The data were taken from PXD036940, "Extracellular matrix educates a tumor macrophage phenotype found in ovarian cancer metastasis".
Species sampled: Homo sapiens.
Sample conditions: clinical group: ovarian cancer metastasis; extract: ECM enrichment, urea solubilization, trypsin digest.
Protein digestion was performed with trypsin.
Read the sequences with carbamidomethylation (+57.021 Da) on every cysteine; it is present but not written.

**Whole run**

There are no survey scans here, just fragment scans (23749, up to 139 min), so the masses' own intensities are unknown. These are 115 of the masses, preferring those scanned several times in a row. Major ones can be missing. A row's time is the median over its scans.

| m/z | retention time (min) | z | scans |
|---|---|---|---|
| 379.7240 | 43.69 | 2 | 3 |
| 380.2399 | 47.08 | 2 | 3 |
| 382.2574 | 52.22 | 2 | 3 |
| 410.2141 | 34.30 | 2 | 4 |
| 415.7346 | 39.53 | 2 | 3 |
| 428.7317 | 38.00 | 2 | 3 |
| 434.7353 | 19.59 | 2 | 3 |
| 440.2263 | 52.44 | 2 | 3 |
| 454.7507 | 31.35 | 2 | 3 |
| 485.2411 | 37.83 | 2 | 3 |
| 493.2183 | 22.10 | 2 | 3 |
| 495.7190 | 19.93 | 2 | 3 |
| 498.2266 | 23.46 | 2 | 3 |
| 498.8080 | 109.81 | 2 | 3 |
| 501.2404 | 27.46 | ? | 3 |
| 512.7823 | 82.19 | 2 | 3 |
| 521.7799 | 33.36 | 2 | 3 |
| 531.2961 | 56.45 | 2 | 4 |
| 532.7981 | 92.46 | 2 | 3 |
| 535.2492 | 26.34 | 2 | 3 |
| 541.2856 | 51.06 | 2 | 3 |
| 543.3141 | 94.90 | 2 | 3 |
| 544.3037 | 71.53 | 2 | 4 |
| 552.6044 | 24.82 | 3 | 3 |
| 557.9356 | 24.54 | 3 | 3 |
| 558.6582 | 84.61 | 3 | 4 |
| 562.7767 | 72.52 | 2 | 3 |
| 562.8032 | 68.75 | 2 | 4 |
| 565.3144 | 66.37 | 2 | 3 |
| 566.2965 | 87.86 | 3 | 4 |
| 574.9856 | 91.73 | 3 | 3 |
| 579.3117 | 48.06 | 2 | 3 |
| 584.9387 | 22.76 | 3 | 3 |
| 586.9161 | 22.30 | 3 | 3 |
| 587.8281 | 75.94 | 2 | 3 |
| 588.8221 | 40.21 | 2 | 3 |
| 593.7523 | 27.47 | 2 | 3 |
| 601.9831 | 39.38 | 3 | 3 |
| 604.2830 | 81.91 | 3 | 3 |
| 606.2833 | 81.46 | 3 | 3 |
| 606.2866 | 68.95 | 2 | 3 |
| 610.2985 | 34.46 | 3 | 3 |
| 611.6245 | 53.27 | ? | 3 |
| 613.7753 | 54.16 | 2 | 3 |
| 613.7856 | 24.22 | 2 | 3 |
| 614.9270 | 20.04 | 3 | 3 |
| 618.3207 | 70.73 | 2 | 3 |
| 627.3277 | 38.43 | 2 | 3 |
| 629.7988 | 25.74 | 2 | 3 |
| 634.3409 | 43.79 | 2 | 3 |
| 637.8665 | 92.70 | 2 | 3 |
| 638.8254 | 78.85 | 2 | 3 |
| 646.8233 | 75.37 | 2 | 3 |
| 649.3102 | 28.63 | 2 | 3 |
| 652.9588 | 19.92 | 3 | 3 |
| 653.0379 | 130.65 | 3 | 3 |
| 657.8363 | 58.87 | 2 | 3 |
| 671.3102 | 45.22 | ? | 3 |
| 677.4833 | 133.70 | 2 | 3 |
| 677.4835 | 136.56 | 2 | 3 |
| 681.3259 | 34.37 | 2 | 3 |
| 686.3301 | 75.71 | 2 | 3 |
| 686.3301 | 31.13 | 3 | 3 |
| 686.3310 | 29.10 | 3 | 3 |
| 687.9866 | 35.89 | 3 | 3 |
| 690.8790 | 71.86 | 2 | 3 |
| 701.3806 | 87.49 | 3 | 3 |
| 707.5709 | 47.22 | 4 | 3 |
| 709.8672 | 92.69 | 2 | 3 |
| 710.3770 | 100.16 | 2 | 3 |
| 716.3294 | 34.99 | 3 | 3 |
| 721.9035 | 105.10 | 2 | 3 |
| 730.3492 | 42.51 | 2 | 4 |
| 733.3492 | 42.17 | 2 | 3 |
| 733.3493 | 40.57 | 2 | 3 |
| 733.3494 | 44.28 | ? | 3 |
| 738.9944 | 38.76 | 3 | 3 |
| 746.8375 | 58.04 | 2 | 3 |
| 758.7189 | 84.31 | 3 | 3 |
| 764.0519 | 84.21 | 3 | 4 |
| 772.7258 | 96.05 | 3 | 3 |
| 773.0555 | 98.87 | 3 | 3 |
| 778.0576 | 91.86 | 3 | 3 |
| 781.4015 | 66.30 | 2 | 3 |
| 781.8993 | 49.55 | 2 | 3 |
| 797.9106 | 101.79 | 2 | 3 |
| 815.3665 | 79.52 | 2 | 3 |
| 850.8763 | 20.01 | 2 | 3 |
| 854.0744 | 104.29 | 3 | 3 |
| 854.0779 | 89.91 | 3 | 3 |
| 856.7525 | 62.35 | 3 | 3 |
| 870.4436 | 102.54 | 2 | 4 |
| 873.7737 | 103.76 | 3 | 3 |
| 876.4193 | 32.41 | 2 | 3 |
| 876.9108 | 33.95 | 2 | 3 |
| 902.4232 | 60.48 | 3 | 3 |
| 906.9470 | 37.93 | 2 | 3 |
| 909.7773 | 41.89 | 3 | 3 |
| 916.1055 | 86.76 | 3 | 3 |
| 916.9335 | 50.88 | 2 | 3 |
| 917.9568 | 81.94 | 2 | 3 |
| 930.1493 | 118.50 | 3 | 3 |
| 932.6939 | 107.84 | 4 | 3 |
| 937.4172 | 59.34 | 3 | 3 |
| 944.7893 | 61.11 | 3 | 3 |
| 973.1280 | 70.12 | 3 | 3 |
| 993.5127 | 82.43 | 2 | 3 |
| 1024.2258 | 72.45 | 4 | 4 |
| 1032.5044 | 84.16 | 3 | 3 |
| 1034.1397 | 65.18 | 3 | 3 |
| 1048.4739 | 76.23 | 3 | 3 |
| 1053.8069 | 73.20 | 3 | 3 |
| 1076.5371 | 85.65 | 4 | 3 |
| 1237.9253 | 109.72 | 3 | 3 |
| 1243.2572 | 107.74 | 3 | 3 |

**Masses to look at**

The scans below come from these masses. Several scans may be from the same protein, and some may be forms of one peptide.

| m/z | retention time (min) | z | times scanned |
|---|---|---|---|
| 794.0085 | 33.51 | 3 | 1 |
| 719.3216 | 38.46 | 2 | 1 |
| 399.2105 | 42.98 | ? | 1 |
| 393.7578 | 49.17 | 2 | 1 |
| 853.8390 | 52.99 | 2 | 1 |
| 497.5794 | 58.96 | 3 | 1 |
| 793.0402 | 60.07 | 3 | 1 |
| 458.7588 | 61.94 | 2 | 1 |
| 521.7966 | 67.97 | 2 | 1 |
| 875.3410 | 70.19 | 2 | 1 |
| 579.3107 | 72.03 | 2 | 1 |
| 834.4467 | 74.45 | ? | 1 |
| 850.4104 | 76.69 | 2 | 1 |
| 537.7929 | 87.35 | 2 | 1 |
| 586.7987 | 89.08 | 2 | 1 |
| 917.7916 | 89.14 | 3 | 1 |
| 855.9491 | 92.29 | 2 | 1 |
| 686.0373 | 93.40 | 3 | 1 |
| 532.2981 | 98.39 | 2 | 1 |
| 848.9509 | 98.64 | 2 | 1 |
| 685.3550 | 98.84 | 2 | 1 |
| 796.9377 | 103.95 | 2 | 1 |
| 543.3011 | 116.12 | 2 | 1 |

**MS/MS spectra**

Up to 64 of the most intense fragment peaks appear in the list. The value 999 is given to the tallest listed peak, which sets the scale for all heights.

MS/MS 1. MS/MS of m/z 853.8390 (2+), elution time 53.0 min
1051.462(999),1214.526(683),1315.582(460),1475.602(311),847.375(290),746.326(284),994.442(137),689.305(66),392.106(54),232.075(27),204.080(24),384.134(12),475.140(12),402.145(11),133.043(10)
Peaks accounted for: 133.043 -> a1+; 204.080 -> a2+; 232.075 -> b2+; 392.106 -> b3+; 475.140 -> b4-H2O+; 689.305 -> y5+; 746.326 -> y6+; 847.375 -> y7+; 994.442 -> y8+; 1051.462 -> y9+; 1214.526 -> y10+; 1315.582 -> y11+; 1475.602 -> y12+
Assignment: CACTYGFTGPQCER - 0.99

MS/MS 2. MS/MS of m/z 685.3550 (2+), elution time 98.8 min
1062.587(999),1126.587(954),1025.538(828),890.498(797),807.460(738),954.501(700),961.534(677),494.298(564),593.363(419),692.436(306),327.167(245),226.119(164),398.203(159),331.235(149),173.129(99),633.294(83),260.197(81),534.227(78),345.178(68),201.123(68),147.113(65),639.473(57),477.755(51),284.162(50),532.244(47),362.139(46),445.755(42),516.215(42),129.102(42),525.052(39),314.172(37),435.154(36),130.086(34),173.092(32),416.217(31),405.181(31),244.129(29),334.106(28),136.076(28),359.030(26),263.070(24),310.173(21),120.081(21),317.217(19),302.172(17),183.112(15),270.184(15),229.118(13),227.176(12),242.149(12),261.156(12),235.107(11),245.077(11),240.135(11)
Peaks accounted for: 129.102 -> y1-H2O+; 130.086 -> y1-NH3+; 136.076 -> imm Y; 147.113 -> y1+; 173.092 -> int. TA; 173.129 -> int. VT-CO; 183.112 -> int. VT-H2O; 201.123 -> int. VT; 226.119 -> b2-H2O+; 235.107 -> int. YA; 244.129 -> b2+; 260.197 -> y2+; 263.070 -> int. M[+15.9949]D; 314.172 -> int. DVV; 327.167 -> b3-H2O+; 331.235 -> y3+; 334.106 -> int. AM[+15.9949]D; 345.178 -> b3+; 362.139 -> int. M[+15.9949]DV; 398.203 -> b4-H2O+; 416.217 -> b4+; 435.154 -> int. TAM[+15.9949]D; 445.755 -> y8-CH4SO++; 477.755 -> y8++; 494.298 -> y4+; 593.363 -> y5+; 692.436 -> y6+; 807.460 -> y7+; 890.498 -> y8-CH4SO+; 954.501 -> y8+; 961.534 -> y9-CH4SO+; 1025.538 -> y9+; 1062.587 -> y10-CH4SO+; 1126.587 -> y10+
Assignment: [+43.0058]-TVTAM[+15.9949]DVVYALK - 0.85; alternatively anything else - 0.15

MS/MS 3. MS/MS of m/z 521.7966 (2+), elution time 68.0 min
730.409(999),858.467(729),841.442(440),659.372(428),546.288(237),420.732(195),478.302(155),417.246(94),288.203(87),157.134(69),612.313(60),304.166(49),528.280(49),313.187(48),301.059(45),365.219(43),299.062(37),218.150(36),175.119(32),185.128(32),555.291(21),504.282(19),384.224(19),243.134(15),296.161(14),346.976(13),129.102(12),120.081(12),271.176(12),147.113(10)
Peaks accounted for: 157.134 -> a2+; 175.119 -> y1+; 185.128 -> b2+; 243.134 -> int. LE; 271.176 -> y2-NH3+; 288.203 -> y2+; 296.161 -> b3-NH3+; 313.187 -> b3+; 384.224 -> b4+; 417.246 -> y3+; 420.732 -> y7-H2O++; 528.280 -> y4-H2O+; 546.288 -> y4+; 659.372 -> y5+; 730.409 -> y6+; 841.442 -> y7-NH3+; 858.467 -> y7+
Assignment: ALQALEELR - 0.99

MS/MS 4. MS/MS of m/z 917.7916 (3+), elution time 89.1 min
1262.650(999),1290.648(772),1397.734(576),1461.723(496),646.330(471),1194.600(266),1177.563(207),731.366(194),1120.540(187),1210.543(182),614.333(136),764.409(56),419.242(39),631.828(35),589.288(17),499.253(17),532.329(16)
Peaks accounted for: 419.242 -> y3+; 532.329 -> y4+; 589.288 -> b13++; 614.333 -> y11-CH4SO++; 646.330 -> y11++; 731.366 -> y13++; 764.409 -> b8+; 1120.540 -> b12+; 1177.563 -> b13+; 1194.600 -> y10+; 1262.650 -> a14+; 1290.648 -> b14+; 1397.734 -> y13-CH4SO+; 1461.723 -> y13+
Assignment: GPP[+15.9949]GRP[+15.9949]GLP[+15.9949]GADGLP[+15.9949]GPP[+15.9949]GTM[+15.9949]LMLPFR - 0.30; alternatively anything else - 0.70

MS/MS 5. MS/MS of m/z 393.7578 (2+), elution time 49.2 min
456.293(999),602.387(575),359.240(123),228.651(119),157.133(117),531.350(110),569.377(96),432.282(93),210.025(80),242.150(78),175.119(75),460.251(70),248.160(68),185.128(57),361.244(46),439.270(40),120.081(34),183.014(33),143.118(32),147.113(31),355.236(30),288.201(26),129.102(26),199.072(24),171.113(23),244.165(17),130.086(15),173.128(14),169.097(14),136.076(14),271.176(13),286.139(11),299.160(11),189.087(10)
Peaks accounted for: 129.102 -> y1-H2O+; 130.086 -> y1-NH3+; 147.113 -> y1+; 157.133 -> a2+; 185.128 -> b2+; 242.150 -> int. AVA; 248.160 -> y2+; 355.236 -> b4+; 361.244 -> y3+; 432.282 -> y4+; 531.350 -> y5+; 602.387 -> y6+
Assignment: ALAVALTK - 0.99

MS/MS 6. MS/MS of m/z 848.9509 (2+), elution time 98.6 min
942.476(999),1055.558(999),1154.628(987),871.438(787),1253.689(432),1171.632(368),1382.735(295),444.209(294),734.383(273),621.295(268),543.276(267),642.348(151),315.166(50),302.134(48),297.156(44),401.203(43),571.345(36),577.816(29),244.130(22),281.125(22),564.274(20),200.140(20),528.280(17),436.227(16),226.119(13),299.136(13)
Peaks accounted for: 226.119 -> b2-H2O+; 244.130 -> b2+; 297.156 -> b3-H2O+; 302.134 -> int. TAE; 315.166 -> b3+; 401.203 -> int. TAEV; 436.227 -> y9++; 444.209 -> b4+; 528.280 -> y11++; 543.276 -> b5+; 564.274 -> y6+; 577.816 -> y12++; 621.295 -> y7+; 642.348 -> b6+; 734.383 -> y8+; 871.438 -> y9+; 942.476 -> y10+; 1055.558 -> y11+; 1154.628 -> y12+; 1253.689 -> y13+; 1382.735 -> y14+
Assignment: [+43.0058]-VTAEVVLAHLGGGSTSR - 0.85; alternatively anything else - 0.15

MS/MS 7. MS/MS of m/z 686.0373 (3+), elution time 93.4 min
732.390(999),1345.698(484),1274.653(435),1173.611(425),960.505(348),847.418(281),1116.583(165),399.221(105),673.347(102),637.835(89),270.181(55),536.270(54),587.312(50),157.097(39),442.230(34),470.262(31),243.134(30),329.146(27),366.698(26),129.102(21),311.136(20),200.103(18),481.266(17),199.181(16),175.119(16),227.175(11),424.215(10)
Peaks accounted for: 129.102 -> a1+; 157.097 -> b1+; 175.119 -> y1+; 200.103 -> int. AQ; 243.134 -> int. LE; 270.181 -> b2+; 311.136 -> int. EAQ-H2O; 329.146 -> int. EAQ; 366.698 -> y6++; 399.221 -> b3+; 424.215 -> y7++; 442.230 -> int. LEAQ; 470.262 -> b4+; 536.270 -> y4+; 587.312 -> y11++; 637.835 -> y12++; 673.347 -> y13++; 732.390 -> y6+; 847.418 -> y7+; 960.505 -> y8+; 1116.583 -> y10+; 1173.611 -> y11+; 1274.653 -> y12+; 1345.698 -> y13+
Assignment: [+43.0058]-LLEAQIATGGVIDPVHSHR - 0.85; alternatively anything else - 0.15

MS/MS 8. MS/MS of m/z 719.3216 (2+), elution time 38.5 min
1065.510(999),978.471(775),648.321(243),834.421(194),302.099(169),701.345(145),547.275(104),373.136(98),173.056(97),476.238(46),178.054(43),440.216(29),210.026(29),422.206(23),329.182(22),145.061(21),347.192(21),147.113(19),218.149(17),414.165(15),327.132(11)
Peaks accounted for: 145.061 -> a1+; 147.113 -> y1+; 173.056 -> b1+; 218.149 -> y2+; 302.099 -> b2+; 329.182 -> y3-H2O+; 347.192 -> y3+; 373.136 -> b3+; 476.238 -> y4+; 547.275 -> y5+; 648.321 -> y6+; 834.421 -> y8+; 978.471 -> y10+; 1065.510 -> y11+
Assignment: [+43.0058]-EEASGSSVTAEEAK - 0.90

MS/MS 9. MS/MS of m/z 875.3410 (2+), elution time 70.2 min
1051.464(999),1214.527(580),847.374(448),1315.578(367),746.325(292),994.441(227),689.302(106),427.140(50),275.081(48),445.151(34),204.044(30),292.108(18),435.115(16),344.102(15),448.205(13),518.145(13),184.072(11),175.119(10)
Compared with scan 1, this peptide measures about 43.00 Da heavier. Recurring here: that scan's y5+, y6+, y7+, y8+, y9+, y10+ and y11+. Moved by the same mass: that scan's b2+ to 275.081, b3+ to 435.115.
Peaks accounted for: 175.119 -> y1+; 204.044 -> b1+; 275.081 -> b2+; 435.115 -> b3+; 518.145 -> b4-H2O+; 689.302 -> y5+; 746.325 -> y6+; 847.374 -> y7+; 994.441 -> y8+; 1051.464 -> y9+; 1214.527 -> y10+; 1315.578 -> y11+
Assignment: [+43.0058]-CACTYGFTGPQCER - 0.90

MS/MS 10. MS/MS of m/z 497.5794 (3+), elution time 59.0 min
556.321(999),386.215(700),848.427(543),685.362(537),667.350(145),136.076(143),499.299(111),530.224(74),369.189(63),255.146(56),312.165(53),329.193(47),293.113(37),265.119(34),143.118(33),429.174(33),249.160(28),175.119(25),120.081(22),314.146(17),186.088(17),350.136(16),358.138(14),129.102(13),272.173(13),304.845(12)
Peaks accounted for: 136.076 -> imm Y; 175.119 -> y1+; 186.088 -> b2+; 255.146 -> y2-NH3+; 265.119 -> int. YE-CO; 272.173 -> y2+; 293.113 -> int. YE; 312.165 -> y3-NH3+; 314.146 -> b3+; 329.193 -> y3+; 350.136 -> int. YEG; 358.138 -> int. NQD; 369.189 -> y4-NH3+; 386.215 -> y4+; 429.174 -> b4+; 499.299 -> y5+; 530.224 -> b5+; 556.321 -> y6+; 667.350 -> y7-H2O+; 685.362 -> y7+; 848.427 -> y8+
Assignment: ANQDTIYEGIGGPR - 0.99

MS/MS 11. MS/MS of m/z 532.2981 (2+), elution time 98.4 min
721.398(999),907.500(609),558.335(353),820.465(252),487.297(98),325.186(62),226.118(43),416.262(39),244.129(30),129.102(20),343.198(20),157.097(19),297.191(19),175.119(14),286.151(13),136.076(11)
Peaks accounted for: 129.102 -> a1+; 136.076 -> imm Y; 157.097 -> b1+; 175.119 -> y1+; 226.118 -> b2-H2O+; 244.129 -> b2+; 286.151 -> y2-NH3+; 325.186 -> b3-H2O+; 343.198 -> b3+; 416.262 -> y3+; 487.297 -> y4+; 558.335 -> y5+; 721.398 -> y6+; 820.465 -> y7+; 907.500 -> y8+
Assignment: [+43.0058]-LSVYAALQR - 0.85; alternatively anything else - 0.15

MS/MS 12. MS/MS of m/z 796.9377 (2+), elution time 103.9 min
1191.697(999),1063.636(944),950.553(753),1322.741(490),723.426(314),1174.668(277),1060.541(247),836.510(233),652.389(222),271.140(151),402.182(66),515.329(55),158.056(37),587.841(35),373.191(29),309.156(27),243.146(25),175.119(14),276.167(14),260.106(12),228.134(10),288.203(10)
Peaks accounted for: 158.056 -> b1+; 175.119 -> y1+; 228.134 -> int. LN; 243.146 -> a2+; 260.106 -> int. MQ; 271.140 -> b2+; 288.203 -> y2+; 373.191 -> int. LMQ; 402.182 -> b3+; 515.329 -> y4+; 587.841 -> y10-NH3++; 652.389 -> y5+; 723.426 -> y6+; 836.510 -> y7+; 950.553 -> y8+; 1060.541 -> b9-H2O+; 1063.636 -> y9+; 1174.668 -> y10-NH3+; 1191.697 -> y10+; 1322.741 -> y11+
Assignment: [+43.0058]-NLMQLNLAHNILR - 0.85; alternatively anything else - 0.15

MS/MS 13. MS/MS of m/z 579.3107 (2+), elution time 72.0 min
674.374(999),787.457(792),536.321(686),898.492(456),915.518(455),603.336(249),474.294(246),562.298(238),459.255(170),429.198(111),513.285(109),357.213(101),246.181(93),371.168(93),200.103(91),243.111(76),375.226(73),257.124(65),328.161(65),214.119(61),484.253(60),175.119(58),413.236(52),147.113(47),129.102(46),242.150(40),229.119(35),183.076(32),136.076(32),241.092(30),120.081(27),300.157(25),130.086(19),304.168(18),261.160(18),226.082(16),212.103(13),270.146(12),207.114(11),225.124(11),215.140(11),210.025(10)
Peaks accounted for: 129.102 -> y1-H2O+; 130.086 -> y1-NH3+; 147.113 -> y1+; 226.082 -> b2-NH3+; 229.119 -> int. EV; 242.150 -> int. QL; 243.111 -> b2+; 246.181 -> y2+; 257.124 -> int. QQ; 300.157 -> int. AEV; 357.213 -> y3-H2O+; 371.168 -> b3+; 375.226 -> y3+; 429.198 -> int. AEVE; 474.294 -> y4+; 484.253 -> b4+; 513.285 -> y9-H2O++; 603.336 -> y5+; 674.374 -> y6+; 787.457 -> y7+; 898.492 -> y8-NH3+; 915.518 -> y8+
Assignment: [+43.0058]-AQQLAEVEVK - 0.85; alternatively anything else - 0.15

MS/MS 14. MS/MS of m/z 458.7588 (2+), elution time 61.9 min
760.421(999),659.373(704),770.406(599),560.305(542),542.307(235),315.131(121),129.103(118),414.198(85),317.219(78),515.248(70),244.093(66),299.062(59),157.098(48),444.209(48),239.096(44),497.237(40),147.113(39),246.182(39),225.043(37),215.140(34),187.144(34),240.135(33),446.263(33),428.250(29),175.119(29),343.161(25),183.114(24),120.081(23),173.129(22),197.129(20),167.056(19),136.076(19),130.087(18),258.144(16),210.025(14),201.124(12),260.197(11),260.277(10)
Peaks accounted for: 129.103 -> a1+; 130.087 -> y1-NH3+; 147.113 -> y1+; 157.098 -> b1+; 173.129 -> int. TV-CO; 183.114 -> int. TV-H2O; 201.124 -> int. TV; 240.135 -> b2-H2O+; 244.093 -> int. NE; 246.182 -> y2+; 258.144 -> b2+; 315.131 -> int. NEA; 317.219 -> y3+; 343.161 -> int. VNE; 414.198 -> int. VNEA; 428.250 -> y4-H2O+; 444.209 -> int. TVNE; 446.263 -> y4+; 560.305 -> y5+; 659.373 -> y6+; 760.421 -> y7+; 770.406 -> b7+
Assignment: [+43.0058]-LTVNEAVK - 0.85; alternatively anything else - 0.15

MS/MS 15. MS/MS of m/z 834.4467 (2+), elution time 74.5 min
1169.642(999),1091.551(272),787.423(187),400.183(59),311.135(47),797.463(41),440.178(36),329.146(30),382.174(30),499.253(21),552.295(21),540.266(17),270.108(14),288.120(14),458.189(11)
Peaks accounted for: 311.135 -> b3-H2O+; 329.146 -> b3+; 382.174 -> b4-H2O+; 400.183 -> b4+; 499.253 -> b5+; 540.266 -> int. PELEA; 787.423 -> y7+; 1169.642 -> y11+
Assignment: EAQAVPATLPELEATK - 0.90

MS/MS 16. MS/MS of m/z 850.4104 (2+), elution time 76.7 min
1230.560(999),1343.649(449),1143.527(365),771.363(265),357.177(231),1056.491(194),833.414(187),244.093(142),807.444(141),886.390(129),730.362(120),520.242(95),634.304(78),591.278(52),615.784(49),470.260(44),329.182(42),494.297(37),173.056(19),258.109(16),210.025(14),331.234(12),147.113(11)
Peaks accounted for: 147.113 -> y1+; 173.056 -> b1+; 244.093 -> b2+; 329.182 -> a3+; 357.177 -> b3+; 470.260 -> b4+; 520.242 -> y10-NH3++; 615.784 -> y12++; 634.304 -> y6+; 771.363 -> y7+; 886.390 -> y8+; 1056.491 -> y10+; 1143.527 -> y11+; 1230.560 -> y12+; 1343.649 -> y13+
Assignment: [+43.0058]-EALLSSAVDHGSDEVK - 0.85; alternatively anything else - 0.15

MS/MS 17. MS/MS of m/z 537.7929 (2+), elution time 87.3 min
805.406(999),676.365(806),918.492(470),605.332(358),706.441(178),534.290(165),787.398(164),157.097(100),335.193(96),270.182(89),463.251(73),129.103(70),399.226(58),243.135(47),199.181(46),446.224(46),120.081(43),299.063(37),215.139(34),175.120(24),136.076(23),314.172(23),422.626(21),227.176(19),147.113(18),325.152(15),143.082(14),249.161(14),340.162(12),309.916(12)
Peaks accounted for: 129.103 -> a1+; 143.082 -> int. AA; 147.113 -> y1+; 157.097 -> b1+; 215.139 -> int. LE-CO; 243.135 -> int. LE; 270.182 -> b2+; 314.172 -> int. LEA; 335.193 -> y3+; 399.226 -> b3+; 446.224 -> y4-NH3+; 463.251 -> y4+; 534.290 -> y5+; 605.332 -> y6+; 676.365 -> y7+; 787.398 -> y8-H2O+; 805.406 -> y8+; 918.492 -> y9+
Assignment: [+43.0058]-LLEAAAQSTK - 0.85; alternatively anything else - 0.15

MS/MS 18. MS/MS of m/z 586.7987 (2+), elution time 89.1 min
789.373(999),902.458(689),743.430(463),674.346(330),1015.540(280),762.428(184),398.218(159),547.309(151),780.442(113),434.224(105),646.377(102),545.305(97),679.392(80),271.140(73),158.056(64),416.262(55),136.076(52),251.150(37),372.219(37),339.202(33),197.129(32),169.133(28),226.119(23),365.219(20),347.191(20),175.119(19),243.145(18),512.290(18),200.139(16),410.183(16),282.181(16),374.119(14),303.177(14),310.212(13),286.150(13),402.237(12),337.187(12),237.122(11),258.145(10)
Peaks accounted for: 158.056 -> b1+; 175.119 -> y1+; 243.145 -> a2+; 271.140 -> b2+; 286.150 -> y2-NH3+; 303.177 -> y2+; 374.119 -> int. DEE; 416.262 -> y3+; 545.305 -> y4+; 674.346 -> y5+; 789.373 -> y6+; 902.458 -> y7+; 1015.540 -> y8+
Assignment: [+43.0058]-NLLDEELQR - 0.90

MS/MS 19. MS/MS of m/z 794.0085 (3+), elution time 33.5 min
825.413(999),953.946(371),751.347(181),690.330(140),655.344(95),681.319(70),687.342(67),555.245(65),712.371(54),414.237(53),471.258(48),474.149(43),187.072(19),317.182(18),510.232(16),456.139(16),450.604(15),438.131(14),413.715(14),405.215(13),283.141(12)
Peaks accounted for: 187.072 -> int. GE; 283.141 -> int. PGQ; 317.182 -> y3+; 414.237 -> y4+; 456.139 -> b5-H2O+; 471.258 -> y5+; 474.149 -> b5+; 555.245 -> int. P[+15.9949]GPTGE; 655.344 -> y7+; 681.319 -> y15-H2O++; 690.330 -> y15++; 712.371 -> y8+; 825.413 -> y9+; 953.946 -> y21++
Assignment: GDDGEPGQTGSP[+15.9949]GPTGEP[+15.9949]GPSGPP[+15.9949]GK - 0.35; alternatively anything else - 0.65

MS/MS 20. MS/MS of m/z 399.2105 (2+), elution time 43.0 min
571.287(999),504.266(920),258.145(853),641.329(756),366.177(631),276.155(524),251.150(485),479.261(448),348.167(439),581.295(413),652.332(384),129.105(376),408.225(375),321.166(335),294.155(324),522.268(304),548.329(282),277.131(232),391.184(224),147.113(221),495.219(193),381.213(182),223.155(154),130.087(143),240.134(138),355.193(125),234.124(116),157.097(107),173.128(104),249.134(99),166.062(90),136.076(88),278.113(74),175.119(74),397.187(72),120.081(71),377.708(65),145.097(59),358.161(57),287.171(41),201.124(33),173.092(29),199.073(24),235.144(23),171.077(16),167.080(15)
Peaks accounted for: 130.087 -> y1-NH3+; 147.113 -> y1+; 157.097 -> b2+; 258.145 -> y2-H2O+; 276.155 -> y2+; 294.155 -> b3+; 321.166 -> y5++; 358.161 -> int. DLE; 366.177 -> int. HDL; 495.219 -> int. HDLE; 504.266 -> y4+; 522.268 -> b5+; 641.329 -> y5+
Assignment: GVHDLEK - 0.80; alternatively anything else - 0.20

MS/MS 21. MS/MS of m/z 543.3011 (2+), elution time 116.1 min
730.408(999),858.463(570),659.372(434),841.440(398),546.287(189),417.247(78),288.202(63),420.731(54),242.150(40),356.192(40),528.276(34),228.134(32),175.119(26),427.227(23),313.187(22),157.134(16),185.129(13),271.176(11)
Compared with scan 3, the neutral mass is about 43.01 Da heavier. The peaks in common include scan 3's y1+, y2+, y3+, y4+, y5+, y6+ and y7+. Shifted by that mass: that scan's b2+ to 228.134, b3+ to 356.192, b4+ to 427.227.
Peaks accounted for: 157.134 -> int. AL-CO; 175.119 -> y1+; 185.129 -> int. AL; 228.134 -> b2+; 242.150 -> int. LQ; 271.176 -> y2-NH3+; 288.202 -> y2+; 313.187 -> int. LQA; 356.192 -> b3+; 417.247 -> y3+; 420.731 -> y7-H2O++; 427.227 -> b4+; 528.276 -> y4-H2O+; 546.287 -> y4+; 659.372 -> y5+; 730.408 -> y6+; 841.440 -> y7-NH3+; 858.463 -> y7+
Assignment: [+43.0058]-ALQALEELR - 0.85; alternatively anything else - 0.15

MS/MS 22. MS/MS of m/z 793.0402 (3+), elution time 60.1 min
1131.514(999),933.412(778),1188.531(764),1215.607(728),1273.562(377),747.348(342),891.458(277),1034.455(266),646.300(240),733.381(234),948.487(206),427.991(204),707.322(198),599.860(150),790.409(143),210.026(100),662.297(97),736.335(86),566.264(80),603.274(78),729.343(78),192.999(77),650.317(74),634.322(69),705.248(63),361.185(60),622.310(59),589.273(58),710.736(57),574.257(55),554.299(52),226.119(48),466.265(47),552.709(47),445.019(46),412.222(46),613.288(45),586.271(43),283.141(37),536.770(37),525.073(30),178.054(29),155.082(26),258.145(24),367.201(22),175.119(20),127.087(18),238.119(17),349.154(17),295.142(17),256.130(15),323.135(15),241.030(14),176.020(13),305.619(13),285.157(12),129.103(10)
Peaks accounted for: 127.087 -> int. GP-CO; 155.082 -> int. GP; 175.119 -> y1+; 238.119 -> b3-H2O+; 256.130 -> b3+; 283.141 -> int. QGP; 295.142 -> y5++; 361.185 -> y3+; 367.201 -> int. PP[+15.9949]GV; 466.265 -> int. PP[+15.9949]GVV; 566.264 -> y11++; 589.273 -> y5+; 646.300 -> y6+; 729.343 -> y7-H2O+; 747.348 -> y7+; 891.458 -> b10+; 933.412 -> y9+; 948.487 -> b11+; 1034.455 -> y10+; 1131.514 -> y11+; 1188.531 -> y12+
Assignment: TGPP[+15.9949]GPP[+15.9949]GVVGP[+15.9949]QGPTGETGPMGER - 0.60; alternatively anything else - 0.40

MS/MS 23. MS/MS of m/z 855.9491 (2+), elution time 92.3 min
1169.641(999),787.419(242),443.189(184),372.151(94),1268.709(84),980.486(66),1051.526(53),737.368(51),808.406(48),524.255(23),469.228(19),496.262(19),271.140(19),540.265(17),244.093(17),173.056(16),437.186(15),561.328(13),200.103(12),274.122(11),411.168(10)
Peaks accounted for: 173.056 -> b1+; 200.103 -> int. AQ; 244.093 -> b2+; 271.140 -> int. AQA; 372.151 -> b3+; 443.189 -> b4+; 469.228 -> int. PELE; 540.265 -> int. PELEA; 561.328 -> y5+; 787.419 -> y7+; 1169.641 -> y11+; 1268.709 -> y12+
Assignment: [+43.0058]-EAQAVPATLPELEATK - 0.40; alternatively anything else - 0.60

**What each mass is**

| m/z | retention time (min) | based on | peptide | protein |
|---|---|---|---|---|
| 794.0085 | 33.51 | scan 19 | GDDGEPGQTGSP[+15.9949]GPTGEP[+15.9949]GPSGPP[+15.9949]GK (only a guess) | COL5A1, if the peptide is right |
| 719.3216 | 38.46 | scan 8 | [+43.0058]-EEASGSSVTAEEAK | XRCC5 |
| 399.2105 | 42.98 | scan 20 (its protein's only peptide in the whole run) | GVHDLEK (uncertain) | SGO2, if the peptide is right (rests on one peptide) |
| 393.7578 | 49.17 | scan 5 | ALAVALTK | GAA |
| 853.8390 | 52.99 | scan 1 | CACTYGFTGPQCER | FBN1 |
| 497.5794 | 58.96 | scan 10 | ANQDTIYEGIGGPR | COL5A1 |
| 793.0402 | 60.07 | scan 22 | TGPP[+15.9949]GPP[+15.9949]GVVGP[+15.9949]QGPTGETGPMGER (uncertain) | COL5A1, if the peptide is right |
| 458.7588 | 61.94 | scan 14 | [+43.0058]-LTVNEAVK | PLEC |
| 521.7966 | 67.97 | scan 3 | ALQALEELR | PLEC |
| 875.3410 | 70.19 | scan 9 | [+43.0058]-CACTYGFTGPQCER | FBN1 |
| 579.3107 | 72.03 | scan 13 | [+43.0058]-AQQLAEVEVK | MVP |
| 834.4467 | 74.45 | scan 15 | EAQAVPATLPELEATK | PLEC |
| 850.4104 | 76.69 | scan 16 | [+43.0058]-EALLSSAVDHGSDEVK | CCT2 |
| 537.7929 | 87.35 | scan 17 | [+43.0058]-LLEAAAQSTK | PLEC |
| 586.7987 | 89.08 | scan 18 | [+43.0058]-NLLDEELQR | PLEC |
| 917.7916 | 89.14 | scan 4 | GPP[+15.9949]GRP[+15.9949]GLP[+15.9949]GADGLP[+15.9949]GPP[+15.9949]GTM[+15.9949]LMLPFR (only a guess) | COL5A1 (or a close relative), if the peptide is right |
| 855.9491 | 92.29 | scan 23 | [+43.0058]-EAQAVPATLPELEATK (only a guess) | PLEC, if the peptide is right |
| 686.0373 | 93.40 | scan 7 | [+43.0058]-LLEAQIATGGVIDPVHSHR | PLEC (or a close relative) |
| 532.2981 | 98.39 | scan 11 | [+43.0058]-LSVYAALQR | PLEC |
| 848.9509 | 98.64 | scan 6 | [+43.0058]-VTAEVVLAHLGGGSTSR | RPN1 |
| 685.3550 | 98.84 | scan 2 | [+43.0058]-TVTAM[+15.9949]DVVYALK | H4C1 |
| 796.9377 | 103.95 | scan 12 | [+43.0058]-NLMQLNLAHNILR | PRELP |
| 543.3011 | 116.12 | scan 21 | [+43.0058]-ALQALEELR | PLEC |

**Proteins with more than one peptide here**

- Scans 3, 7, 11, 14, 15, 17, 18 and 21: 7 peptides of Plectin (PLEC, Q15149). These scans cover residues 1251-1266, 1671-1679, 2340-2348, 2847-2855, 2885-2892, 2942-2960 and 4600-4609 of its 4684 residues. 1 of the peptides could also come from a close relative. Scan 23 may belong here too.